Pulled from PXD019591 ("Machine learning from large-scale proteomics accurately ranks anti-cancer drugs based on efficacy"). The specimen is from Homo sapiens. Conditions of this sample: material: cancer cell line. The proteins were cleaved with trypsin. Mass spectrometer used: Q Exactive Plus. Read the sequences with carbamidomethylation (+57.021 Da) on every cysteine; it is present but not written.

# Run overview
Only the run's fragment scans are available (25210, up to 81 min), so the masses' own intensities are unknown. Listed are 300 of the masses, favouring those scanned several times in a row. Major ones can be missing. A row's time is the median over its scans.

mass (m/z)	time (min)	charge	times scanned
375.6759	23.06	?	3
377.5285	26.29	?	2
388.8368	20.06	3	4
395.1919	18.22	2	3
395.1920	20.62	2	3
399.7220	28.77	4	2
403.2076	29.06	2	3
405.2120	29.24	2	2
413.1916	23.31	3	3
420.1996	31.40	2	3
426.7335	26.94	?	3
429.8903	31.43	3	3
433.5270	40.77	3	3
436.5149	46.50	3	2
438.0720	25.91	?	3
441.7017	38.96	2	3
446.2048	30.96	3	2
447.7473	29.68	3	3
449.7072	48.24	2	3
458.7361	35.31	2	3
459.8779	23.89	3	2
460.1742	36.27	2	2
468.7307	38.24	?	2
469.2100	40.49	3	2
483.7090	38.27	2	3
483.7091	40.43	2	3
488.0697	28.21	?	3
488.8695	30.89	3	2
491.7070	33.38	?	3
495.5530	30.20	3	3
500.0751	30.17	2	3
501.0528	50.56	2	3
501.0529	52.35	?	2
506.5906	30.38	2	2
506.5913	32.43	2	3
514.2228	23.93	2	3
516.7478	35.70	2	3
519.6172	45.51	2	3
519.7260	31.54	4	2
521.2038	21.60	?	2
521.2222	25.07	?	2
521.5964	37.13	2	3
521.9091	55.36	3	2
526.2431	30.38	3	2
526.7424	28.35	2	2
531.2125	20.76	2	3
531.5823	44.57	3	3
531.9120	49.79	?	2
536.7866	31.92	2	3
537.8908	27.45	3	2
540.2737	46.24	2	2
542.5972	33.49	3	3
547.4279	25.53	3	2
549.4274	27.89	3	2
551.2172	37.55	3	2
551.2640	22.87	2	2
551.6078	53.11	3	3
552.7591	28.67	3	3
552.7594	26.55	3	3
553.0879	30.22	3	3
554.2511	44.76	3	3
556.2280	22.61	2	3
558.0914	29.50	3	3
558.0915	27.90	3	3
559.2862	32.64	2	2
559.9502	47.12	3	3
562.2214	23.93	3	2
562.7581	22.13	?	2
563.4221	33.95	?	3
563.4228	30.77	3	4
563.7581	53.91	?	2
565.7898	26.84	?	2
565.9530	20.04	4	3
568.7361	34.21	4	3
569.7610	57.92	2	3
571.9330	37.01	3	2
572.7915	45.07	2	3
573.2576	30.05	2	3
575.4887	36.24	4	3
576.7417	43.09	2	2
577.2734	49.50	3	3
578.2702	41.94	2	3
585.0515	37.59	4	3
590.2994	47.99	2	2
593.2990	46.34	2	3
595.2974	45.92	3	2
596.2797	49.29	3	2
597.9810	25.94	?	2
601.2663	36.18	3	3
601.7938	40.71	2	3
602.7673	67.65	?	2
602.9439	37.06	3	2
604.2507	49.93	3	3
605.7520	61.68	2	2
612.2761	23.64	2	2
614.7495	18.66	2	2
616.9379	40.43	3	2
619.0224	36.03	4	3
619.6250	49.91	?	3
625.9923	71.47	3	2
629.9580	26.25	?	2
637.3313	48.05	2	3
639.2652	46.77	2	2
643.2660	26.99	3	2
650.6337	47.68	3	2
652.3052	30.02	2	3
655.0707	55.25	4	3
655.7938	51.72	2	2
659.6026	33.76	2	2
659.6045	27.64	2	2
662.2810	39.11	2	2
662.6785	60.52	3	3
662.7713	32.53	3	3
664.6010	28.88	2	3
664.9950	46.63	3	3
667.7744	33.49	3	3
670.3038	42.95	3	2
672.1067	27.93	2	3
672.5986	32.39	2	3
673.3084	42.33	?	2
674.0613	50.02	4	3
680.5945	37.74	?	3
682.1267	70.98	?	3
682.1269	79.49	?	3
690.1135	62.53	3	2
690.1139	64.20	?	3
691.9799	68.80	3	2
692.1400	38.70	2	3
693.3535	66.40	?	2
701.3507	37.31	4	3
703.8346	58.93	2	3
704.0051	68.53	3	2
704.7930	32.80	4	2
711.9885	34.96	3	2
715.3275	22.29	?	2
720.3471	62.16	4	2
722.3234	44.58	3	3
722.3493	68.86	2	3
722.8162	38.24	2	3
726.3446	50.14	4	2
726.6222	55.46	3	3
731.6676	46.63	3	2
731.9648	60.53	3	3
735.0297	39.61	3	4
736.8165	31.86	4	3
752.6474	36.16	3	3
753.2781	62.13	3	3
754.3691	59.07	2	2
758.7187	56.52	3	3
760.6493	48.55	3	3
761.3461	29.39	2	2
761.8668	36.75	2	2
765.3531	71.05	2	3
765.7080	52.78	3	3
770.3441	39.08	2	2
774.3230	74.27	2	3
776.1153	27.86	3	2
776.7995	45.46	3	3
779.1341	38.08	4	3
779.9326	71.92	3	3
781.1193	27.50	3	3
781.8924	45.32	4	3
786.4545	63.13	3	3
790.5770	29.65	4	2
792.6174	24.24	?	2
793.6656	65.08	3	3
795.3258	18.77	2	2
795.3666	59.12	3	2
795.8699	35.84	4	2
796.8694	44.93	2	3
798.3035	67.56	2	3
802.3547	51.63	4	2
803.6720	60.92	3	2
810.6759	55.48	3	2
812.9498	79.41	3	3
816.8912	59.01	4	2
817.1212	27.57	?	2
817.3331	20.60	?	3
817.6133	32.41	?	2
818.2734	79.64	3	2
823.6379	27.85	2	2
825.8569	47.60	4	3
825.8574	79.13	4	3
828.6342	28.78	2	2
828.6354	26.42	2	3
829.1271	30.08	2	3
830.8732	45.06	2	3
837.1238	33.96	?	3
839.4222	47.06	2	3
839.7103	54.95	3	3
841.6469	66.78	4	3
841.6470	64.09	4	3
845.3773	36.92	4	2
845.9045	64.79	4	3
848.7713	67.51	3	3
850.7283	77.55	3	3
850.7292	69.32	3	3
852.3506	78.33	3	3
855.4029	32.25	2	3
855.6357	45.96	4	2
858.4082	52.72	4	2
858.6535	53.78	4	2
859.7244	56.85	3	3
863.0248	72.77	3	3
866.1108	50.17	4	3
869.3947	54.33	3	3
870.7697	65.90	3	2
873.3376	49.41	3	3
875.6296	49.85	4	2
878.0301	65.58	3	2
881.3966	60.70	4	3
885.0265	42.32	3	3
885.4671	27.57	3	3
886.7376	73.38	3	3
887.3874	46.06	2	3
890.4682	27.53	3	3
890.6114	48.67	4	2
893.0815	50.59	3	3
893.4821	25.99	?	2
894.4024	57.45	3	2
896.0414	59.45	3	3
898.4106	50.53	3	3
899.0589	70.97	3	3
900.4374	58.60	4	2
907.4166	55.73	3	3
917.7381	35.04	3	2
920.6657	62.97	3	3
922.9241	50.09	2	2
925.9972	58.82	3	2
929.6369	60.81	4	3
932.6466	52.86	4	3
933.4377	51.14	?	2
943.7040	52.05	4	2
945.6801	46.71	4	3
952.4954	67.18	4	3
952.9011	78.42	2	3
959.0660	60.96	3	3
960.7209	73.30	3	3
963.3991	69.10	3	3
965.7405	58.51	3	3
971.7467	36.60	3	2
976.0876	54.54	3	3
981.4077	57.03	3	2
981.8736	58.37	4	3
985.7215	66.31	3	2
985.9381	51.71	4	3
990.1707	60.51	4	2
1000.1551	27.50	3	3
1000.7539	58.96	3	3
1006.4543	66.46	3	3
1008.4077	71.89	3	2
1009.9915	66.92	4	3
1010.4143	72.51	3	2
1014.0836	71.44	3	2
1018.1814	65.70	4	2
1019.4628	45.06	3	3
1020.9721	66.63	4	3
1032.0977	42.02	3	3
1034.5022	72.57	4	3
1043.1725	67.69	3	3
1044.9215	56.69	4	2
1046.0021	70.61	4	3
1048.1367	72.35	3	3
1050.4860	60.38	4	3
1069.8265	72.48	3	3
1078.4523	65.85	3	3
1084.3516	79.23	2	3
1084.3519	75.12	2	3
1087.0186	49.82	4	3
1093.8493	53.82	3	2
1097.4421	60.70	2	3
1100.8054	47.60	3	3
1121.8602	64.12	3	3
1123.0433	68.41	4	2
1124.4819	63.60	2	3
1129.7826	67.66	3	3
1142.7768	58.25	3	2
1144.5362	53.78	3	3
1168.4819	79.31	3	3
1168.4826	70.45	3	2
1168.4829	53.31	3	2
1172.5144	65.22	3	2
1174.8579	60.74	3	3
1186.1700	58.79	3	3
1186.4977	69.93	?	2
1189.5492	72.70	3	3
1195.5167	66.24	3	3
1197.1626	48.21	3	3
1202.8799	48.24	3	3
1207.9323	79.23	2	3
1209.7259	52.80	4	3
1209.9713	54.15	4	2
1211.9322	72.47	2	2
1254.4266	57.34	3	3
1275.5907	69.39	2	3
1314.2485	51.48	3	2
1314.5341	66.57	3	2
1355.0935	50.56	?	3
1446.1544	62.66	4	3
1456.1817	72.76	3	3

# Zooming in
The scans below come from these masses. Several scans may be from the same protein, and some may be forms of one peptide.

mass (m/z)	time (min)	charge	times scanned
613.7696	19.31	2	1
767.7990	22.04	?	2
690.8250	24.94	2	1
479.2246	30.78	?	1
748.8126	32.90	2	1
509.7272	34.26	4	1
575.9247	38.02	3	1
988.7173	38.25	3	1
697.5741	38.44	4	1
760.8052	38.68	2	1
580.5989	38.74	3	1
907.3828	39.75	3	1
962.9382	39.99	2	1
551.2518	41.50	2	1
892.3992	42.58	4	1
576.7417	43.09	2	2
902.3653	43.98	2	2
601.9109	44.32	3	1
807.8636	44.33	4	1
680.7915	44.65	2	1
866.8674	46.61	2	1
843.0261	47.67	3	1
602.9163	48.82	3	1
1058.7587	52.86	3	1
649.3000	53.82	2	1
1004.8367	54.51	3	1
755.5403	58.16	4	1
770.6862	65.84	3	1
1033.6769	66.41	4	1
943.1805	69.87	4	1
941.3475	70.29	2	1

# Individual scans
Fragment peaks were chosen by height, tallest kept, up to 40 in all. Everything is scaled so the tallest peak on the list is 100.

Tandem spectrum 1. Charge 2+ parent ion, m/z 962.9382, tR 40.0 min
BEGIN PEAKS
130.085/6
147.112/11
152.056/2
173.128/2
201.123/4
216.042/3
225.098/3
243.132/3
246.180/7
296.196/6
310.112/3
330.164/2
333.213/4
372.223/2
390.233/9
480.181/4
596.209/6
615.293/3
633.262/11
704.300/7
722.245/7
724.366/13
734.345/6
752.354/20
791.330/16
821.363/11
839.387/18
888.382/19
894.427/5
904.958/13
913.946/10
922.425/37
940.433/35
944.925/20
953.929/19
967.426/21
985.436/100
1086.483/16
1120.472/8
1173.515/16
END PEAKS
Possible sequences: {"LSLEGDHSTPPSAY(+79.97)GSVK": "99%"}
Peak annotations:
- 130.085: y(1)-17
- 147.112: y(1)
- 173.128: a(2)
- 201.123: b(2)
- 216.042: immonium Y(ph)
- 225.098: int(HS)
- 243.132: int(LE)
- 246.180: y(2)
- 296.196: b(3)-18
- 310.112: int(GDH)
- 330.164: int(SLE)
- 333.213: y(3)
- 372.223: y(4)-18
- 390.233: y(4)
- 596.209: int(PPSAY(+79.97))
- 615.293: b(6)
- 633.262: y(5)
- 704.300: y(6)
- 734.345: b(7)-18
- 752.354: b(7)
- 791.330: y(7)
- 839.387: b(8)
- 888.382: y(8)
- 913.946: prec-98^2+
- 922.425: b(9)-18
- 940.433: b(9)
- 953.929: prec-18^2+
- 967.426: y(9)-18
- 985.436: y(9)
- 1086.483: y(10)
- 1173.515: y(11)

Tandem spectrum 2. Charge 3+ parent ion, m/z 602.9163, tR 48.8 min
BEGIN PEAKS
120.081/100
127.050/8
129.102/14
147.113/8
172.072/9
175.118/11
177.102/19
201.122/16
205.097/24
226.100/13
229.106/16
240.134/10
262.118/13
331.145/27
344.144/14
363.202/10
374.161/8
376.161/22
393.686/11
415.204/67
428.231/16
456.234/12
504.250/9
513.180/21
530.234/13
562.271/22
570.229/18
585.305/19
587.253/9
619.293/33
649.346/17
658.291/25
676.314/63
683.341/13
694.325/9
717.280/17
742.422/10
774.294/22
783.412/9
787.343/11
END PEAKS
Possible sequences: {"FGGNPGGFGNQGGFGNS(+79.97)R": "99%"}
Peak annotations:
- 120.081: immonium F
- 172.072: int(GN)
- 175.118: y(1)
- 177.102: a(2)
- 205.097: b(2)
- 262.118: b(3)
- 376.161: b(4)
- 415.204: y(4)-98
- 513.180: y(4)
- 530.234: b(6)
- 562.271: y(5)-98
- 570.229: b(7)-17
- 587.253: b(7)
- 619.293: y(6)-98
- 676.314: y(7)-98
- 774.294: y(7)

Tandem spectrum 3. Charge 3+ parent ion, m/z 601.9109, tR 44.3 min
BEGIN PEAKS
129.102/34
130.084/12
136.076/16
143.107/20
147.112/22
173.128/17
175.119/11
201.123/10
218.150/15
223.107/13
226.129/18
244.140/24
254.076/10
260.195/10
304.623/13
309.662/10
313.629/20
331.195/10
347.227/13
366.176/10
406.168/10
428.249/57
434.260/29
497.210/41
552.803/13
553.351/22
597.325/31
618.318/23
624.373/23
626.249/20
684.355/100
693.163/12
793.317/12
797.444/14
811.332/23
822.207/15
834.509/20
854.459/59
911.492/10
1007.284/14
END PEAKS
Possible sequences: {"RS(+79.97)S(+79.97)SDEQGLSYSSLK": "40%", "RSS(+79.97)S(+79.97)DEQGLSYSSLK": "35%", "RS(+79.97)SS(+79.97)DEQGLSYSSLK": "25%"}
The peaks do not settle the modification site.
Peak annotations, assuming the first:
- 129.102: y(1)-18
- 130.084: y(1)-17
- 136.076: immonium Y
- 147.112: y(1)
- 173.128: int(LS-28)
- 201.123: int(LS)
- 226.129: b(2)-98
- 260.195: y(2)
- 347.227: y(3)
- 434.260: y(4)
- 597.325: y(5)
- 684.355: y(6)
- 693.163: b(5)
- 797.444: y(7)
- 822.207: b(6)
- 854.459: y(8)
- 1007.284: b(8)

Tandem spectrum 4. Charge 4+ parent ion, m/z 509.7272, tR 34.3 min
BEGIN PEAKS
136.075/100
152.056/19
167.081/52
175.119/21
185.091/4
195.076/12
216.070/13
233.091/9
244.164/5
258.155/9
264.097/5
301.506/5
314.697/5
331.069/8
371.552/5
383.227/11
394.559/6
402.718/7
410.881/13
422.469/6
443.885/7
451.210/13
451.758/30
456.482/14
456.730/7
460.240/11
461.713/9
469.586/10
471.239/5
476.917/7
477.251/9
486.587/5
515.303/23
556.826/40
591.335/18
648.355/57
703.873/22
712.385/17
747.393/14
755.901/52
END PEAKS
Possible sequences: {"YS(+79.97)PSQNS(+79.97)PIHHIPSRR": "85%", "Y(+79.97)SPSQNS(+79.97)PIHHIPSRR": "15%"}
The peaks do not settle the modification site.
Peak annotations, assuming the first:
- 136.075: immonium Y
- 167.081: int(PS-18)
- 175.119: y(1)
- 185.091: int(PS)
- 233.091: b(2)-98
- 258.155: y(4)^2+
- 301.506: y(7)^3+
- 314.697: y(5)^2+
- 331.069: b(2)
- 371.552: y(9)^3+
- 383.227: y(6)^2+
- 451.758: y(7)^2+
- 515.303: y(4)
- 556.826: y(9)^2+
- 591.335: y(10)-98^2+
- 648.355: y(11)-98^2+
- 712.385: y(12)-98^2+
- 755.901: y(13)-98^2+

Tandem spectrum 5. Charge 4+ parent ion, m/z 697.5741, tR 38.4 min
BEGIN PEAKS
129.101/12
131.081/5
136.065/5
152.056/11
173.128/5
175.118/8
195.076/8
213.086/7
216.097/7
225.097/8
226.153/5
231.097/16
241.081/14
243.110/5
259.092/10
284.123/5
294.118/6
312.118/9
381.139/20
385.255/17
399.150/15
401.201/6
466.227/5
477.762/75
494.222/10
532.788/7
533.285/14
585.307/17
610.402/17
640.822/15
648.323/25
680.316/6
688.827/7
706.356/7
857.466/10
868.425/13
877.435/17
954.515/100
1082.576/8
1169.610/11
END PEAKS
Possible sequences: {"EEASLLSHS(+79.97)PGTSNQSQPCSPKPIR": "45%", "EEASLLS(+79.97)HSPGTSNQSQPCSPKPIR": "20%", "EEAS(+79.97)LLSHSPGTSNQSQPCSPKPIR": "15%"}
The peaks do not settle the modification site.
Peak annotations, assuming the first:
- 175.118: y(1)
- 216.097: int(QS)
- 225.097: int(SH)
- 226.153: int(PK)
- 231.097: a(2)
- 241.081: b(2)-18
- 243.110: int(NQ)
- 259.092: b(2)
- 312.118: b(3)-18
- 385.255: y(3)
- 399.150: b(4)-18
- 401.201: int(EASL)
- 477.762: y(8)^2+
- 532.788: y(9)-18^2+
- 585.307: y(10)^2+
- 610.402: y(5)
- 640.822: y(11)-17^2+
- 706.356: y(12)^2+
- 857.466: y(7)
- 868.425: y(16)-18^2+
- 877.435: y(16)^2+
- 954.515: y(8)
- 1082.576: y(9)
- 1169.610: y(10)

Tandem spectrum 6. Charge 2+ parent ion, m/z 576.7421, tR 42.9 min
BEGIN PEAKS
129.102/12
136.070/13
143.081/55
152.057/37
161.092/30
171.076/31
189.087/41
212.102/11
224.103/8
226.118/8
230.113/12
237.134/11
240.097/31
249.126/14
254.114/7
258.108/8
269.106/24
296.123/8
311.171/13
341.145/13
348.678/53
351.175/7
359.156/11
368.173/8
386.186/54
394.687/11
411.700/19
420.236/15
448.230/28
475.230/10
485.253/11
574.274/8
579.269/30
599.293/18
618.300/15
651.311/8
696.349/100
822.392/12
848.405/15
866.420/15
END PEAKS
Possible sequences: {"STS(+79.97)TPNVHMV": "70%", "STST(+79.97)PNVHMV": "20%"}
The peaks do not settle the modification site.
Peak annotations, assuming the first:
- 161.092: a(2)
- 171.076: b(2)-18
- 189.087: b(2)
- 212.102: int(PN)
- 237.134: int(VH)
- 249.126: y(2)
- 258.108: b(3)-98
- 269.106: int(HM)
- 311.171: int(PNV)
- 348.678: y(6)^2+
- 351.175: int(NVH)
- 359.156: b(4)-98
- 368.173: y(3)-18
- 386.186: y(3)
- 448.230: int(PNVH)
- 485.253: y(4)
- 579.269: int(PNVHM)
- 599.293: y(5)
- 696.349: y(6)
- 866.420: y(8)-98

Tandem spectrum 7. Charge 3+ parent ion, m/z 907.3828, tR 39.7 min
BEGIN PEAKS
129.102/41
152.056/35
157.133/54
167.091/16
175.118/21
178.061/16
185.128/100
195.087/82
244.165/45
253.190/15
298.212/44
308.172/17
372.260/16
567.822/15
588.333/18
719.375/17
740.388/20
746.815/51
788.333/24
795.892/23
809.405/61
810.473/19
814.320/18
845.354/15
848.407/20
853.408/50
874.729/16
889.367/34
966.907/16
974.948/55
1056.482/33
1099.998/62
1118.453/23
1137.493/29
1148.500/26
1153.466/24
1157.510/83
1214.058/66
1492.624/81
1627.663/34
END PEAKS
Possible sequences: {"LALASSENSSST(+79.97)PEECEEMSEKPK": "60%", "LALASS(+79.97)ENSSSTPEECEEMSEKPK": "5%", "LALAS(+79.97)SENSSSTPEECEEMSEKPK": "5%", "LALASSENSS(+79.97)STPEECEEMSEKPK": "5%"}
The peaks do not settle the modification site.
Peak annotations, assuming the first:
- 129.102: y(1)-18
- 157.133: a(2)
- 185.128: b(2)
- 244.165: y(2)
- 298.212: b(3)
- 372.260: y(3)
- 588.333: y(5)
- 719.375: y(6)
- 746.815: y(12)^2+
- 788.333: y(13)-98^2+
- 1137.493: y(9)
- 1492.624: y(12)

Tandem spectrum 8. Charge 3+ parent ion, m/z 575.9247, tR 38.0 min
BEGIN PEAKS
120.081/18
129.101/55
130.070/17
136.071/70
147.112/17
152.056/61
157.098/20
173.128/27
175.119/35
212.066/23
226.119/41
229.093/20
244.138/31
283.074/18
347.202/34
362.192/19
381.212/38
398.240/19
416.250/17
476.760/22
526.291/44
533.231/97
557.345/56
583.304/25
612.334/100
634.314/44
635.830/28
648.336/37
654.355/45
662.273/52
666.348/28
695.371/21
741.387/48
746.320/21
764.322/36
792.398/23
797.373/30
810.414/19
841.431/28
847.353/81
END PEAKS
Possible sequences: {"RSSSDEQGLSYSS(+79.97)LK as its M+2 isotope": "40%", "RSSSDEQGLSYS(+79.97)SLK as its M+2 isotope": "35%", "RSSSDEQGLSY(+79.97)SSLK as its M+2 isotope": "10%"}
The peaks do not settle the modification site.
Peak annotations, assuming the first:
- 129.101: y(1)-18
- 147.112: y(1)
- 244.138: b(2)
- 416.250: y(4)-98
- 533.231: b(5)
- 662.273: b(6)
- 666.348: y(6)-98
- 764.322: y(6)
- 847.353: b(8)

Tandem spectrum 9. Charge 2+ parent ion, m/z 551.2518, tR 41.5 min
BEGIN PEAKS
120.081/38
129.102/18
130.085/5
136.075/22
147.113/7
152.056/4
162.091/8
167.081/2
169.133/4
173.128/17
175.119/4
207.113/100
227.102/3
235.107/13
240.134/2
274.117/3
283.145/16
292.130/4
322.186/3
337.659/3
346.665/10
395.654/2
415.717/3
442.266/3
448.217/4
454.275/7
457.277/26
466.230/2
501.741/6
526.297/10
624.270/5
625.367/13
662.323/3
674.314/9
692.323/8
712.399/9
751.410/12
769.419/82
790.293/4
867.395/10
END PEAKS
Possible sequences: {"SFGSVS(+79.97)PGGVK": "99%"}
Peak annotations:
- 120.081: immonium F
- 129.102: y(1)-18
- 130.085: y(1)-17
- 147.113: y(1)
- 207.113: a(2)
- 235.107: b(2)
- 274.117: b(3)-18
- 292.130: b(3)
- 457.277: y(5)
- 526.297: y(6)-98
- 624.270: y(6)
- 625.367: y(7)-98
- 712.399: y(8)-98
- 769.419: y(9)-98
- 867.395: y(9)

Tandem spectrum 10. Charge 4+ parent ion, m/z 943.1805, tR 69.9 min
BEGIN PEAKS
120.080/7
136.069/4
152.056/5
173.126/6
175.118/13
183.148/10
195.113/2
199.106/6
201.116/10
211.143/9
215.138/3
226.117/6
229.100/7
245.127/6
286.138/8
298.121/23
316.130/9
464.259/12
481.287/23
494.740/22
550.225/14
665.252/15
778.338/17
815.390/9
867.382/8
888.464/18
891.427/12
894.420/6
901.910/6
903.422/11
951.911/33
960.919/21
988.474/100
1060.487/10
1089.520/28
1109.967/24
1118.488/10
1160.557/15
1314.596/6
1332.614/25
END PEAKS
Possible sequences: {"QRLT(+79.97)PRPS(+79.97)PSPMIESTPMSIAGDATPLLDEMDR": "30%", "QRLT(+79.97)PRPSPS(+79.97)PMIESTPMSIAGDATPLLDEMDR": "25%", "QRLT(+79.97)PRPSPSPMIEST(+79.97)PMSIAGDATPLLDEMDR": "10%", "QRLT(+79.97)PRPSPSPMIES(+79.97)TPMSIAGDATPLLDEMDR": "5%"}
The peaks do not settle the modification site.
Peak annotations, assuming the first:
- 175.118: y(1)
- 183.148: int(PL-28)
- 199.106: int(TP)
- 211.143: int(PL)
- 229.100: int(PM)
- 286.138: int(STP)
- 298.121: int(SPM-18)
- 316.130: int(SPM)
- 481.287: b(4)-98
- 494.740: y(8)^2+
- 550.225: y(4)
- 665.252: y(5)
- 778.338: y(6)
- 815.390: b(6)-17
- 867.382: b(14)-17^2+
- 891.427: y(7)
- 960.919: b(16)-18^2+
- 988.474: y(8)
- 1089.520: y(9)
- 1118.488: b(19)-18^2+
- 1160.557: y(10)
- 1314.596: y(12)-18
- 1332.614: y(12)

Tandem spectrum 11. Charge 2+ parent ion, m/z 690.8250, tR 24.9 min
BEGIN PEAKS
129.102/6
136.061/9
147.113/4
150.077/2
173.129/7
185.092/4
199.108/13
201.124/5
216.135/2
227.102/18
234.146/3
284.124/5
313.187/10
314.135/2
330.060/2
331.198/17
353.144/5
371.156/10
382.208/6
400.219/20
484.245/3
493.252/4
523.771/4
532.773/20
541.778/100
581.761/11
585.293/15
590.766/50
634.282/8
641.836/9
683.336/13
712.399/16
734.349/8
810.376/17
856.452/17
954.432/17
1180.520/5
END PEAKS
Possible sequences: unknown

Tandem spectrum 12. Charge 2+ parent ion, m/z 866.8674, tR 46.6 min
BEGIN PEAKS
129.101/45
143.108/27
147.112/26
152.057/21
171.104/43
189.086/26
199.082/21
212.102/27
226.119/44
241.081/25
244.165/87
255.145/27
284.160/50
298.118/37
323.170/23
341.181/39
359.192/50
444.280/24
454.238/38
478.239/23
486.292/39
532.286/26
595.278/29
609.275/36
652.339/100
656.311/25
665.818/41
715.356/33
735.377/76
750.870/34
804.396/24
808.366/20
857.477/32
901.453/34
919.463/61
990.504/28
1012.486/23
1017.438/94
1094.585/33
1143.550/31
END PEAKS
Possible sequences: {"MS(+79.97)SDLEETAGSTSIPK": "30%", "MSS(+79.97)DLEETAGSTSIPK": "20%", "MSSDLEET(+79.97)AGSTSIPK": "5%"}
The peaks do not settle the modification site.
Peak annotations, assuming the first:
- 129.101: y(1)-18
- 147.112: y(1)
- 244.165: y(2)
- 444.280: y(4)
- 665.818: y(13)-17^2+
- 990.504: y(10)

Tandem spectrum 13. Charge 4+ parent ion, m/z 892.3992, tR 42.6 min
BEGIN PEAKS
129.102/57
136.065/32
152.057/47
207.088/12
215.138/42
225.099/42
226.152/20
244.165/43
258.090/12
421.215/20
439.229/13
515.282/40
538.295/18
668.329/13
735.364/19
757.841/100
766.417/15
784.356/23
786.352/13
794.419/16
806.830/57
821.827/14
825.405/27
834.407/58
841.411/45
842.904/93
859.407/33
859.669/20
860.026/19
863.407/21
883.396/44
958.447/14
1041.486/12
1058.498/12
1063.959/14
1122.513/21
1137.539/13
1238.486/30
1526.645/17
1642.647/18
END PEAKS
Possible sequences: {"HSTIVLDTNDKESPTASKPCFPENESS(+79.97)PSSPK": "70%", "HSTIVLDTNDKESPTASKPCFPENES(+79.97)SPSSPK": "20%"}
The peaks do not settle the modification site.
Peak annotations, assuming the first:
- 129.102: y(1)-18
- 207.088: b(2)-18
- 225.099: b(2)
- 244.165: y(2)
- 421.215: b(4)-18
- 439.229: b(4)
- 515.282: y(5)
- 538.295: b(5)
- 668.329: b(12)-18^2+
- 766.417: b(7)
- 821.827: y(14)^2+
- 1058.498: y(20)-98^2+
- 1063.959: y(19)^2+
- 1238.486: y(11)
- 1526.645: b(27)^2+
- 1642.647: y(14)

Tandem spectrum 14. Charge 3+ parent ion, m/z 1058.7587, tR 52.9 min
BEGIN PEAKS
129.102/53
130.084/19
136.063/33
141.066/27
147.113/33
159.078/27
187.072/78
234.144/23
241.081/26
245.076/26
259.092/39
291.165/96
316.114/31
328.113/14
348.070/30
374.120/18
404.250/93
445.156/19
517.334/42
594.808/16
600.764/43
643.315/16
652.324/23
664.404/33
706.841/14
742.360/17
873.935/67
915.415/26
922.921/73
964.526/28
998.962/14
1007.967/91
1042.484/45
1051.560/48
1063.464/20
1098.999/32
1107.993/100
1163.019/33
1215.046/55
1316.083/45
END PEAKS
Possible sequences: {"ADEESDSQMS(+79.97)PSHSSTDDHSNWFIIGSK": "80%", "ADEESDSQMSPS(+79.97)HSSTDDHSNWFIIGSK": "5%"}
The peaks do not settle the modification site.
Peak annotations, assuming the first:
- 129.102: y(1)-18
- 130.084: y(1)-17
- 147.113: y(1)
- 159.078: a(2)
- 187.072: b(2)
- 234.144: y(2)
- 241.081: int(EE-18)
- 245.076: int(DE)
- 259.092: int(EE)
- 291.165: y(3)
- 316.114: b(3)
- 374.120: int(DEE)
- 404.250: y(4)
- 445.156: b(4)
- 517.334: y(5)
- 594.808: y(10)^2+
- 643.315: y(11)-18^2+
- 652.324: y(11)^2+
- 664.404: y(6)
- 964.526: y(8)
- 998.962: y(18)-18^2+
- 1007.967: y(18)^2+
- 1042.484: y(19)-98^2+
- 1051.560: y(9)
- 1107.993: y(20)-98^2+

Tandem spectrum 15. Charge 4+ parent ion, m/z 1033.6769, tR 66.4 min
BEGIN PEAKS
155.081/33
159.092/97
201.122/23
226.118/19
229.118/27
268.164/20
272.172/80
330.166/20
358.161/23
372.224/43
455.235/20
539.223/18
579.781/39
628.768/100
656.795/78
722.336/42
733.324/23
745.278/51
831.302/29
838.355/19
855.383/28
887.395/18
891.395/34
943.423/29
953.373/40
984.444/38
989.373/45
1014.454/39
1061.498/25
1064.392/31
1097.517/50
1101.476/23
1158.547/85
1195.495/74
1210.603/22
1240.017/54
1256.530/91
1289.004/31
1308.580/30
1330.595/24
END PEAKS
Possible sequences: {"DTFEHDPSES(+79.97)IDEFNKSSATSGDIWPGLSAYDNS(+79.97)PR": "25%", "DTFEHDPS(+79.97)ESIDEFNKSSATSGDIWPGLSAYDNS(+79.97)PR": "20%"}
The peaks do not settle the modification site.
Peak annotations, assuming the first:
- 155.081: int(PG)
- 159.092: immonium W
- 201.122: int(LS)
- 229.118: int(ID)
- 268.164: int(PGL)
- 272.172: y(2)
- 358.161: int(IDE)
- 455.235: y(4)-98
- 579.781: y(11)-98^2+
- 628.768: y(11)^2+
- 733.324: y(6)-98
- 745.278: b(6)
- 831.302: y(6)
- 891.395: y(8)-98
- 989.373: y(8)
- 1061.498: y(10)-98
- 1158.547: y(11)-98
- 1240.017: b(23)-98^2+
- 1256.530: y(11)
- 1289.004: b(23)^2+

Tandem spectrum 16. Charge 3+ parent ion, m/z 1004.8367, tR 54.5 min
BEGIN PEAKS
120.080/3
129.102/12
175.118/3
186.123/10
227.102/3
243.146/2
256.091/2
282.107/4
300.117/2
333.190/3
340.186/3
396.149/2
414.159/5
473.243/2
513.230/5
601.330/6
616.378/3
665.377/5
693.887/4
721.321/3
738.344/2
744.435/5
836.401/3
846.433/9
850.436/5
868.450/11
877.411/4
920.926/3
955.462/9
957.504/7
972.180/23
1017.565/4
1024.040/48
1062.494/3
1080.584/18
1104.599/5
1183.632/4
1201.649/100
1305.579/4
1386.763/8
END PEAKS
Possible sequences: {"S(+79.97)TENVNKLPELSSFGKPSSSVQGTGLIR": "60%", "ST(+79.97)ENVNKLPELSSFGKPSSSVQGTGLIR": "25%"}
The peaks do not settle the modification site.
Peak annotations, assuming the first:
- 120.080: immonium F
- 175.118: y(1)
- 186.123: int(GK)
- 227.102: int(PE)
- 243.146: int(NK)
- 300.117: b(3)-98
- 333.190: int(FGK)
- 340.186: int(LPE)
- 414.159: b(4)-98
- 513.230: b(5)-98
- 601.330: y(12)^2+
- 616.378: y(6)
- 665.377: y(13)^2+
- 693.887: y(14)^2+
- 744.435: y(7)
- 868.450: b(8)-98
- 972.180: prec-98^3+
- 1017.565: y(10)
- 1024.040: y(20)^2+
- 1080.584: y(21)^2+
- 1104.599: y(11)
- 1183.632: y(12)-18
- 1201.649: y(12)
- 1386.763: y(14)

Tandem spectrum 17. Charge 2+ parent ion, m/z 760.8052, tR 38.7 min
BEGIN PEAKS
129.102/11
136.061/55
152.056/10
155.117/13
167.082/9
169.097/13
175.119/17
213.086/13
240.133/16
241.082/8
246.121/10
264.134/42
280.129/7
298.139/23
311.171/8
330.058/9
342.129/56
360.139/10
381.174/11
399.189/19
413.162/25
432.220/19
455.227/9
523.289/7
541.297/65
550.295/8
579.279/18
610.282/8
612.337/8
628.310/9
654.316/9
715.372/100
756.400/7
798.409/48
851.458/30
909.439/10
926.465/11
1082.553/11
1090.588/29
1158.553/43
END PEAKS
Possible sequences: {"S(+79.97)IDTQT(+79.97)PSVQER": "95%"}
Peak annotations:
- 175.119: y(1)
- 298.139: b(3)-98
- 399.189: b(4)-98
- 432.220: y(3)
- 628.310: y(11)-98^2+
- 715.372: y(6)
- 798.409: y(7)-98
- 926.465: y(8)-98

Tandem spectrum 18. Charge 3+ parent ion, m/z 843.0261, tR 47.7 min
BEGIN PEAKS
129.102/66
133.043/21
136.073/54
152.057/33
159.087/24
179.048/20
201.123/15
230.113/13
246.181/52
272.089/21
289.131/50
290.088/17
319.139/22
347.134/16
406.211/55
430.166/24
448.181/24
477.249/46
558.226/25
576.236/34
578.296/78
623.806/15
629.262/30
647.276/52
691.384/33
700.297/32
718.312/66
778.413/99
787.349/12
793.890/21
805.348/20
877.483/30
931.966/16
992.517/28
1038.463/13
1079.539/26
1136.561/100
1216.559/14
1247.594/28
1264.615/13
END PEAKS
Possible sequences: {"GGS(+79.97)YTQAASSDSAQGSDVSLTACKV": "65%", "GGSYT(+79.97)QAASSDSAQGSDVSLTACKV": "30%"}
The peaks do not settle the modification site.
Peak annotations, assuming the first:
- 133.043: immonium C(cam)
- 201.123: int(SL)
- 230.113: int(TQ)
- 246.181: y(2)
- 289.131: int(CK)
- 347.134: b(4)-98
- 406.211: y(3)
- 448.181: b(5)-98
- 477.249: y(4)
- 576.236: b(6)-98
- 578.296: y(5)
- 623.806: y(12)-18^2+
- 647.276: b(7)-98
- 691.384: y(6)
- 718.312: b(8)-98
- 778.413: y(7)
- 805.348: b(9)-98
- 877.483: y(8)
- 1079.539: y(10)
- 1136.561: y(11)
- 1247.594: y(12)-17
- 1264.615: y(12)

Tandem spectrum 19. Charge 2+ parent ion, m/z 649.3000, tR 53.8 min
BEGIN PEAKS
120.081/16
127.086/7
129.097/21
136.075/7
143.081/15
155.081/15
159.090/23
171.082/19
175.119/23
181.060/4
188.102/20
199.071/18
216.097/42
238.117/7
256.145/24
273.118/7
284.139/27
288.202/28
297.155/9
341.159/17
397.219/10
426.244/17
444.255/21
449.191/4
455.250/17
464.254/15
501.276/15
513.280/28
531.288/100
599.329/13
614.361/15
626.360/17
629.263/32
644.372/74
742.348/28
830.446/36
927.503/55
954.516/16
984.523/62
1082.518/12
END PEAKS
Possible sequences: {"NTGPWLSSS(+79.97)LR": "65%", "NTGPWLSS(+79.97)SLR": "30%"}
The peaks do not settle the modification site.
Peak annotations, assuming the first:
- 127.086: int(GP-28)
- 155.081: int(GP)
- 159.090: immonium W
- 175.119: y(1)
- 188.102: a(2)
- 199.071: b(2)-17
- 216.097: b(2)
- 256.145: int(PW-28)
- 273.118: b(3)
- 284.139: int(PW)
- 288.202: y(2)
- 341.159: int(GPW)
- 397.219: int(PWL)
- 444.255: y(4)-98
- 464.254: y(8)-98^2+
- 531.288: y(5)-98
- 629.263: y(5)
- 644.372: y(6)-98
- 742.348: y(6)
- 830.446: y(7)-98
- 927.503: y(8)-98
- 984.523: y(9)-98

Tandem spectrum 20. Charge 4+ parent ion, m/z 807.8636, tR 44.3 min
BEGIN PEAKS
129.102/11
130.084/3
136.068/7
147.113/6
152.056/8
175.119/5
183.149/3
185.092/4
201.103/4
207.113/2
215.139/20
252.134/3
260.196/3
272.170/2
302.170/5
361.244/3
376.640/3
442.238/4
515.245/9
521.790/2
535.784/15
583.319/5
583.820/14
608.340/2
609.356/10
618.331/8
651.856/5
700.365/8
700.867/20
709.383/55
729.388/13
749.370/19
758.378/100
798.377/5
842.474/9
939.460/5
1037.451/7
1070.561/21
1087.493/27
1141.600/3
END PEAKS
Possible sequences: {"SPHS(+79.97)PSPIATPPSQSSSCSDAPMLSTVHSAK": "45%", "SPHSPS(+79.97)PIATPPSQSSSCSDAPMLSTVHSAK": "30%", "SPHSPSPIAT(+79.97)PPSQSSSCSDAPMLSTVHSAK": "5%", "S(+79.97)PHSPSPIATPPSQSSSCSDAPMLSTVHSAK": "5%"}
The peaks do not settle the modification site.
Peak annotations, assuming the first:
- 129.102: y(1)-18
- 130.084: y(1)-17
- 147.113: y(1)
- 185.092: b(2)
- 302.170: int(LST)
- 376.640: b(7)-18^2+
- 442.238: y(4)
- 535.784: y(10)^2+
- 729.388: y(7)
- 842.474: y(8)
- 1037.451: b(10)-18
- 1070.561: y(10)
- 1087.493: y(21)^2+
- 1141.600: y(11)

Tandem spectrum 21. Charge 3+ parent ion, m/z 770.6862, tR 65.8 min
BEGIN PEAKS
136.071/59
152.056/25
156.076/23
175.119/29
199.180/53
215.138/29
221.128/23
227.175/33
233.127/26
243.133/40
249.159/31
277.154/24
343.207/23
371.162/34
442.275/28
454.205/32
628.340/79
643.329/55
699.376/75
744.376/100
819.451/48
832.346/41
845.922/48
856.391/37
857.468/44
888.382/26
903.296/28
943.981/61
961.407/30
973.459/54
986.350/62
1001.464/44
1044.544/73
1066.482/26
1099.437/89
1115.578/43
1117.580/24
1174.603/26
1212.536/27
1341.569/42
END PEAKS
Possible sequences: {"RTS(+79.97)S(+79.97)LDTITGPYLTGQWPR as its M+1 isotope": "35%", "RT(+79.97)S(+79.97)SLDTITGPYLTGQWPR as its M+1 isotope": "10%", "RT(+79.97)SS(+79.97)LDTITGPYLTGQWPR as its M+1 isotope": "10%", "RTSS(+79.97)LDT(+79.97)ITGPYLTGQWPR as its M+1 isotope": "10%"}
The peaks do not settle the modification site.
Peak annotations, assuming the first:
- 175.119: y(1)
- 643.329: y(5)
- 744.376: y(6)
- 857.468: y(7)
- 903.296: b(7)-18
- 1117.580: y(9)
- 1174.603: y(10)

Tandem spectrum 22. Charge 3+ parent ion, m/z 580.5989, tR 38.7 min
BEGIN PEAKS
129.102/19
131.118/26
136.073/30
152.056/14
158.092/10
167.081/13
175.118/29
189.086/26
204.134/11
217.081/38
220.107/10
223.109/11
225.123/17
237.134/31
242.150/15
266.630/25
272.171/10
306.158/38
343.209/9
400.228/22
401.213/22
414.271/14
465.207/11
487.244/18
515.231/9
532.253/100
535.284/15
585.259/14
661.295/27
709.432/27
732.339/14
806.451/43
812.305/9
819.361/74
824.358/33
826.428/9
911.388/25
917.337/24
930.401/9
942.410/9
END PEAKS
Possible sequences: {"VHKPS(+79.97)SLSYEPEMR": "55%", "VHKPSS(+79.97)LSYEPEMR": "40%"}
The peaks do not settle the modification site.
Peak annotations, assuming the first:
- 158.092: y(1)-17
- 175.118: y(1)
- 237.134: b(2)
- 266.630: y(4)^2+
- 306.158: y(2)
- 515.231: y(4)-17
- 532.253: y(4)
- 661.295: y(5)
- 824.358: y(6)
- 911.388: y(7)

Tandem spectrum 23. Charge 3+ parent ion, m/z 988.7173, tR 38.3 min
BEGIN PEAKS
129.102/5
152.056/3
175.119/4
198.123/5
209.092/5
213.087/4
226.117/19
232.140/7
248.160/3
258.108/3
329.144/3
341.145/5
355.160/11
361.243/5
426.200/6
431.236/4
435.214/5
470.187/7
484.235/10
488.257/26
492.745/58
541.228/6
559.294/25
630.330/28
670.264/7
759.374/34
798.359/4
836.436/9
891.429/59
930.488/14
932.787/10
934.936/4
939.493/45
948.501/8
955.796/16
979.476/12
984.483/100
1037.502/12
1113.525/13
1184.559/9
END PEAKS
Possible sequences: {"(+42.01)-TTES(+79.97)GSDS(+79.97)ESKPDQEAEPQEAAGAQGR": "15%", "(+42.01)-TTES(+79.97)GS(+79.97)DSESKPDQEAEPQEAAGAQGR": "15%", "(+42.01)-TTESGS(+79.97)DS(+79.97)ESKPDQEAEPQEAAGAQGR": "10%", "(+42.01)-TT(+79.97)ESGSDS(+79.97)ESKPDQEAEPQEAAGAQGR": "5%"}
The peaks do not settle the modification site.
Peak annotations, assuming the first:
- 175.119: y(1)
- 198.123: int(PQ-28)
- 213.087: int(PD)
- 226.117: int(PQ)
- 232.140: y(2)
- 258.108: int(QE)
- 329.144: int(QEA)
- 341.145: int(PDQ)
- 355.160: int(EPQ)
- 426.200: int(AEPQ)
- 431.236: y(4)
- 435.214: y(9)-18^2+
- 470.187: int(PDQE)
- 484.235: y(10)-17^2+
- 488.257: y(5)
- 492.745: y(10)^2+
- 559.294: y(6)
- 630.330: y(7)
- 670.264: int(PDQEAE)
- 759.374: y(8)
- 891.429: y(17)^2+
- 934.936: y(18)^2+
- 984.483: y(10)
- 1113.525: y(11)
- 1184.559: y(12)

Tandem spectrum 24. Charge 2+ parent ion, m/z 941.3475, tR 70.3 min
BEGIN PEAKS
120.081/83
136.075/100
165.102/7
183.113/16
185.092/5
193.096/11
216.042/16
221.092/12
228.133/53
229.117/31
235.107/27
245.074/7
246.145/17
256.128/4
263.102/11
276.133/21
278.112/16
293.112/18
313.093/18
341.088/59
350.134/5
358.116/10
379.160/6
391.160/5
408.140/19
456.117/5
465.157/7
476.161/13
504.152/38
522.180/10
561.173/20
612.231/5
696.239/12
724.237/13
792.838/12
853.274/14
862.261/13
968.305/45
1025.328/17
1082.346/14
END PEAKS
Possible sequences: {"GGYEDPY(+79.97)YGYEDFQV": "85%"}
Peak annotations:
- 120.081: immonium F
- 136.075: immonium Y
- 216.042: immonium Y(ph)
- 228.133: y(2)-18
- 229.117: y(2)-17
- 246.145: y(2)
- 278.112: b(3)
- 350.134: int(GYE)
- 391.160: int(DFQ)
- 408.140: int(YED)
- 456.117: int(DPY(+79.97))
- 465.157: int(GYED)
- 504.152: int(PY(+79.97)Y)
- 522.180: b(5)
- 561.173: int(PY(+79.97)YG)
- 724.237: int(PY(+79.97)YGY)
- 853.274: int(PY(+79.97)YGYE)
- 862.261: b(7)
- 1025.328: b(8)
- 1082.346: b(9)

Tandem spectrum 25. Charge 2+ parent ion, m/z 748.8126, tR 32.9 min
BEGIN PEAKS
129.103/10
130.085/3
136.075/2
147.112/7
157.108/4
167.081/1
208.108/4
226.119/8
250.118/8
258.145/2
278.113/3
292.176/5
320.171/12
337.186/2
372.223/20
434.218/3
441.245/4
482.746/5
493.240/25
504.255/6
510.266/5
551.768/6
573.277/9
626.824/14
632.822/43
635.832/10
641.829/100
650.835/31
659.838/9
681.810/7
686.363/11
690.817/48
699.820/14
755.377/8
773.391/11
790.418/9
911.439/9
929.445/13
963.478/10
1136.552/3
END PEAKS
Possible sequences: {"RYPSS(+79.97)ISSS(+79.97)PQK": "65%", "RYPSS(+79.97)ISS(+79.97)SPQK": "15%", "RYPSSIS(+79.97)SS(+79.97)PQK": "10%"}
The peaks do not settle the modification site.
Peak annotations, assuming the first:
- 129.103: y(1)-18
- 130.085: y(1)-17
- 136.075: immonium Y
- 147.112: y(1)
- 258.145: y(2)-17
- 292.176: a(2)
- 320.171: b(2)
- 372.223: y(3)
- 441.245: y(4)-98
- 504.255: b(4)
- 573.277: b(5)-98
- 686.363: b(6)-98
- 699.820: prec-98^2+
- 773.391: b(7)-98

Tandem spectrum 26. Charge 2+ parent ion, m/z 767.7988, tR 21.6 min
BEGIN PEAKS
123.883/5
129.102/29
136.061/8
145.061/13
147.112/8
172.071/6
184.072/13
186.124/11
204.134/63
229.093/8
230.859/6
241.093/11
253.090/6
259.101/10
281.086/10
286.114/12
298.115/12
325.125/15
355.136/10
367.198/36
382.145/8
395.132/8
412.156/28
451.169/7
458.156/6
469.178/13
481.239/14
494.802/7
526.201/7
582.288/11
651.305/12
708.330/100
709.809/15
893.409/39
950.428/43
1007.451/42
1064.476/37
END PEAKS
Possible sequences: {"GSGGGGGGGGQGS(+79.97)TNYGK": "95%"}
Peak annotations:
- 129.102: y(1)-18
- 145.061: b(2)
- 147.112: y(1)
- 172.071: int(GGG)
- 184.072: b(3)-18
- 186.124: y(2)-18
- 204.134: y(2)
- 229.093: int(GGGG)
- 241.093: b(4)-18
- 259.101: b(4)
- 298.115: b(5)-18
- 355.136: b(6)-18
- 367.198: y(3)
- 412.156: b(7)-18
- 469.178: b(8)-18
- 481.239: y(4)
- 526.201: b(9)-18
- 582.288: y(5)
- 651.305: y(6)-98
- 708.330: y(7)-98
- 893.409: y(9)-98
- 950.428: y(10)-98
- 1007.451: y(11)-98
- 1064.476: y(12)-98

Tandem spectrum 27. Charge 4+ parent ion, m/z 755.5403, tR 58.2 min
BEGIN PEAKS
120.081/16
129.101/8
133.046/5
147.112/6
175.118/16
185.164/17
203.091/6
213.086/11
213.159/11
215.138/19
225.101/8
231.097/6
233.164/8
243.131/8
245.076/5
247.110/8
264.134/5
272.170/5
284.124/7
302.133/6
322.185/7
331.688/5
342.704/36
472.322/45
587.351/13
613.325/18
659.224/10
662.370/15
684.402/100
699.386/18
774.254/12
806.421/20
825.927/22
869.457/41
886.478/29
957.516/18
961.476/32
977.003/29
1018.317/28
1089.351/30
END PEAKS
Possible sequences: {"HSMMGDDEDACS(+79.97)DTEATEAMAPDILAR": "45%", "HSMMGDDEDACSDTEAT(+79.97)EAMAPDILAR": "25%", "HSMMGDDEDACSDT(+79.97)EATEAMAPDILAR": "20%"}
The peaks do not settle the modification site.
Peak annotations, assuming the first:
- 175.118: y(1)
- 213.086: int(PD)
- 225.101: b(2)
- 231.097: int(TE)
- 245.076: int(DE)
- 284.124: int(APD)
- 302.133: int(TEA)
- 342.704: y(6)^2+
- 472.322: y(4)
- 587.351: y(5)
- 659.224: b(6)
- 684.402: y(6)
- 774.254: b(7)
- 869.457: y(8)-17
- 886.478: y(8)
- 957.516: y(9)
- 1018.317: b(9)
- 1089.351: b(10)

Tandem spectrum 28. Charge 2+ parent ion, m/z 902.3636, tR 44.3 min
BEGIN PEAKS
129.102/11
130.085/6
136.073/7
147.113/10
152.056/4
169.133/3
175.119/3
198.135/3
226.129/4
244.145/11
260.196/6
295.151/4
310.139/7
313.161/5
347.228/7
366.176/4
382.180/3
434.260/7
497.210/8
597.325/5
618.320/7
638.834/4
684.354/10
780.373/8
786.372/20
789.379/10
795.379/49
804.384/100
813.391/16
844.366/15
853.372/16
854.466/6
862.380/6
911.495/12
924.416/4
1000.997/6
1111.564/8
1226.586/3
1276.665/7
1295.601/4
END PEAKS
Possible sequences: {"RS(+79.97)SS(+79.97)DEQGLSYSSLK": "65%", "RSS(+79.97)S(+79.97)DEQGLSYSSLK": "30%", "RS(+79.97)S(+79.97)SDEQGLSYSSLK": "5%"}
The peaks do not settle the modification site.
Peak annotations, assuming the first:
- 129.102: y(1)-18
- 130.085: y(1)-17
- 147.113: y(1)
- 226.129: b(2)-98
- 260.196: y(2)
- 313.161: b(3)-98
- 347.228: y(3)
- 434.260: y(4)
- 597.325: y(5)
- 684.354: y(6)
- 853.372: prec-98^2+
- 854.466: y(8)
- 1111.564: y(10)
- 1226.586: y(11)
- 1295.601: y(12)-98

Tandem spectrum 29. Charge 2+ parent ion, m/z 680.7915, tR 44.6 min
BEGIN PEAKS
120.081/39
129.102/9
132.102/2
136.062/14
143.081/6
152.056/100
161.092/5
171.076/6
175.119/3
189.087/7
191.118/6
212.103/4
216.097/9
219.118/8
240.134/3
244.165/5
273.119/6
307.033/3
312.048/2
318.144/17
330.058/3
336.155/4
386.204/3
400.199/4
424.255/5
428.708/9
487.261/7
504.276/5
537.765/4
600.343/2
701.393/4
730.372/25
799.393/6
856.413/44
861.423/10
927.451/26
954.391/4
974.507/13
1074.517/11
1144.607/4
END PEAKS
Possible sequences: {"STFAGS(+79.97)PERESI": "99%"}
Peak annotations:
- 120.081: immonium F
- 132.102: y(1)
- 161.092: a(2)
- 171.076: b(2)-18
- 189.087: b(2)
- 318.144: b(3)-18
- 336.155: b(3)
- 400.199: y(7)-98^2+
- 428.708: y(8)-98^2+
- 504.276: y(4)
- 537.765: y(10)-98^2+
- 730.372: y(6)
- 799.393: y(7)-98
- 856.413: y(8)-98
- 927.451: y(9)-98
- 954.391: y(8)
- 1074.517: y(10)-98

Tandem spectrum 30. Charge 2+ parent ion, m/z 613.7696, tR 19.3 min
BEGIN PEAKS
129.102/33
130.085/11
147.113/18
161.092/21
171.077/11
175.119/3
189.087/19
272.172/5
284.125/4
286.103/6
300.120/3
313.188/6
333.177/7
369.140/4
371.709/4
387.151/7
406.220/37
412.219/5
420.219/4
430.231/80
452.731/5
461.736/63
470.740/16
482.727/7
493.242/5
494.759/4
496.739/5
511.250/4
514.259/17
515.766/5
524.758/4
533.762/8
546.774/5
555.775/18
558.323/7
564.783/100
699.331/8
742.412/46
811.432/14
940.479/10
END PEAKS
Possible sequences: {"TSES(+79.97)PSKPGEK": "99%"}
Peak annotations:
- 129.102: y(1)-18
- 130.085: y(1)-17
- 147.113: y(1)
- 161.092: a(2)
- 171.077: b(2)-18
- 189.087: b(2)
- 284.125: int(PGE)
- 300.120: b(3)-18
- 313.188: int(PSK)
- 333.177: y(3)
- 371.709: y(7)^2+
- 387.151: b(4)-98
- 406.220: y(8)-98^2+
- 412.219: y(4)-18
- 430.231: y(4)
- 470.740: y(9)-98^2+
- 514.259: y(10)-98^2+
- 558.323: y(5)
- 564.783: prec-98^2+
- 699.331: b(7)-98
- 742.412: y(7)
- 811.432: y(8)-98
- 940.479: y(9)-98

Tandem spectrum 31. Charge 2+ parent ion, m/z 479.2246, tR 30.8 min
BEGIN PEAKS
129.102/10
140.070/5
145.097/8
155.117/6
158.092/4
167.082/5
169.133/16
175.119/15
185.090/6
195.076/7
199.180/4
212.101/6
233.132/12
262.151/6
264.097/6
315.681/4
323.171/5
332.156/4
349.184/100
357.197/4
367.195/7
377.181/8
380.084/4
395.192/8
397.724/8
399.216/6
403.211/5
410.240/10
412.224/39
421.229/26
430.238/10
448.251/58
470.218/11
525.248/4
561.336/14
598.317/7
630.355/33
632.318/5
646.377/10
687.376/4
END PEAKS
Possible sequences: {"QTS(+79.97)LVSSR": "95%", "QT(+79.97)SLVSSR": "5%"}
The peaks do not settle the modification site.
Peak annotations, assuming the first:
- 158.092: y(1)-17
- 175.119: y(1)
- 212.101: b(2)-18
- 262.151: y(2)
- 315.681: y(6)-98^2+
- 332.156: y(3)-17
- 349.184: y(3)
- 380.084: b(3)-17
- 412.224: b(4)-98
- 430.238: prec-98^2+
- 448.251: y(4)
- 470.218: prec-18^2+
- 561.336: y(5)
- 598.317: b(6)-98
- 630.355: y(6)-98

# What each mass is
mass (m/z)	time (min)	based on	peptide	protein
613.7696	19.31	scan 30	TSES(+79.97)PSKPGEK	a variant or close relative of CAST
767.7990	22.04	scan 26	GSGGGGGGGGQGS(+79.97)TNYGK	HNRNPAB
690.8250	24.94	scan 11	no label	-
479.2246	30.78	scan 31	QTS(+79.97)LVSSR (site uncertain)	SNW1
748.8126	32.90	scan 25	RYPSS(+79.97)ISSS(+79.97)PQK (site uncertain)	UBAP2L
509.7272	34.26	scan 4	YS(+79.97)PSQNS(+79.97)PIHHIPSRR (site uncertain)	BCLAF1
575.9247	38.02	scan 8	RSSSDEQGLSYSS(+79.97)LK as its M+2 isotope (site uncertain)	IL1RAP
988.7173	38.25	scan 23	(+42.01)-TTES(+79.97)GSDS(+79.97)ESKPDQEAEPQEAAGAQGR (only a guess)	EPB41L3, if the peptide is right
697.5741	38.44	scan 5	EEASLLSHS(+79.97)PGTSNQSQPCSPKPIR (site uncertain)	PCIF1
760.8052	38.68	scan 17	S(+79.97)IDTQT(+79.97)PSVQER	GLCCI1
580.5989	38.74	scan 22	VHKPS(+79.97)SLSYEPEMR (site uncertain)	WDFY3
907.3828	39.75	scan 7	LALASSENSSST(+79.97)PEECEEMSEKPK (uncertain)	NOP56, if the peptide is right
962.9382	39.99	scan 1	LSLEGDHSTPPSAY(+79.97)GSVK	ANXA2 (or a close relative)
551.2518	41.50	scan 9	SFGSVS(+79.97)PGGVK	EPB41L3
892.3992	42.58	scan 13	HSTIVLDTNDKESPTASKPCFPENESS(+79.97)PSSPK (site uncertain)	ARHGAP12
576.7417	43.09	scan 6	STS(+79.97)TPNVHMV (site uncertain)	RAF1 (or a close relative)
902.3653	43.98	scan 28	RS(+79.97)SS(+79.97)DEQGLSYSSLK (site uncertain)	IL1RAP
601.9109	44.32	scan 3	RS(+79.97)S(+79.97)SDEQGLSYSSLK (site uncertain)	IL1RAP
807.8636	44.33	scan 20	SPHS(+79.97)PSPIATPPSQSSSCSDAPMLSTVHSAK (site uncertain)	BCLAF1
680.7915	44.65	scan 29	STFAGS(+79.97)PERESI	CWF19L2
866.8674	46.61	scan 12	MS(+79.97)SDLEETAGSTSIPK (only a guess)	NOP56, if the peptide is right
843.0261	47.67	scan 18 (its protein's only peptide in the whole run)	GGS(+79.97)YTQAASSDSAQGSDVSLTACKV (site uncertain)	HLA-A (rests on one peptide)
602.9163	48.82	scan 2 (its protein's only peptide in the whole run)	FGGNPGGFGNQGGFGNS(+79.97)R	TARDBP (rests on one peptide)
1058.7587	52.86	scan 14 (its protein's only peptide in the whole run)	ADEESDSQMS(+79.97)PSHSSTDDHSNWFIIGSK (site uncertain)	SUPT20H (rests on one peptide)
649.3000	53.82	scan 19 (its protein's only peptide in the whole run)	NTGPWLSSS(+79.97)LR (site uncertain)	MARCHF7 (rests on one peptide)
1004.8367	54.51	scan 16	S(+79.97)TENVNKLPELSSFGKPSSSVQGTGLIR (site uncertain)	ARHGAP12
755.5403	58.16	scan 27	HSMMGDDEDACS(+79.97)DTEATEAMAPDILAR (site uncertain)	PPP1R2
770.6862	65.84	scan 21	RTS(+79.97)S(+79.97)LDTITGPYLTGQWPR as its M+1 isotope (only a guess)	GLCCI1, if the peptide is right
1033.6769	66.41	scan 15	DTFEHDPSES(+79.97)IDEFNKSSATSGDIWPGLSAYDNS(+79.97)PR (only a guess)	BCLAF1, if the peptide is right
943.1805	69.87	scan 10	QRLT(+79.97)PRPS(+79.97)PSPMIESTPMSIAGDATPLLDEMDR (only a guess)	SUPT6H, if the peptide is right
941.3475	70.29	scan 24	GGYEDPY(+79.97)YGYEDFQV	SYNCRIP

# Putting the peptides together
- Scans 4 and 20: 2 peptides of Bcl-2-associated transcription factor 1 (BCLAF1, Q9NYF8). These scans cover residues 225-255 and 284-299 of its 920 residues. Scan 15 may belong here too.
- Scans 13 and 16: 2 peptides of Rho GTPase-activating protein 12 (ARHGAP12, Q8IWW6). These scans cover residues 103-130 and 422-453 of its 846 residues.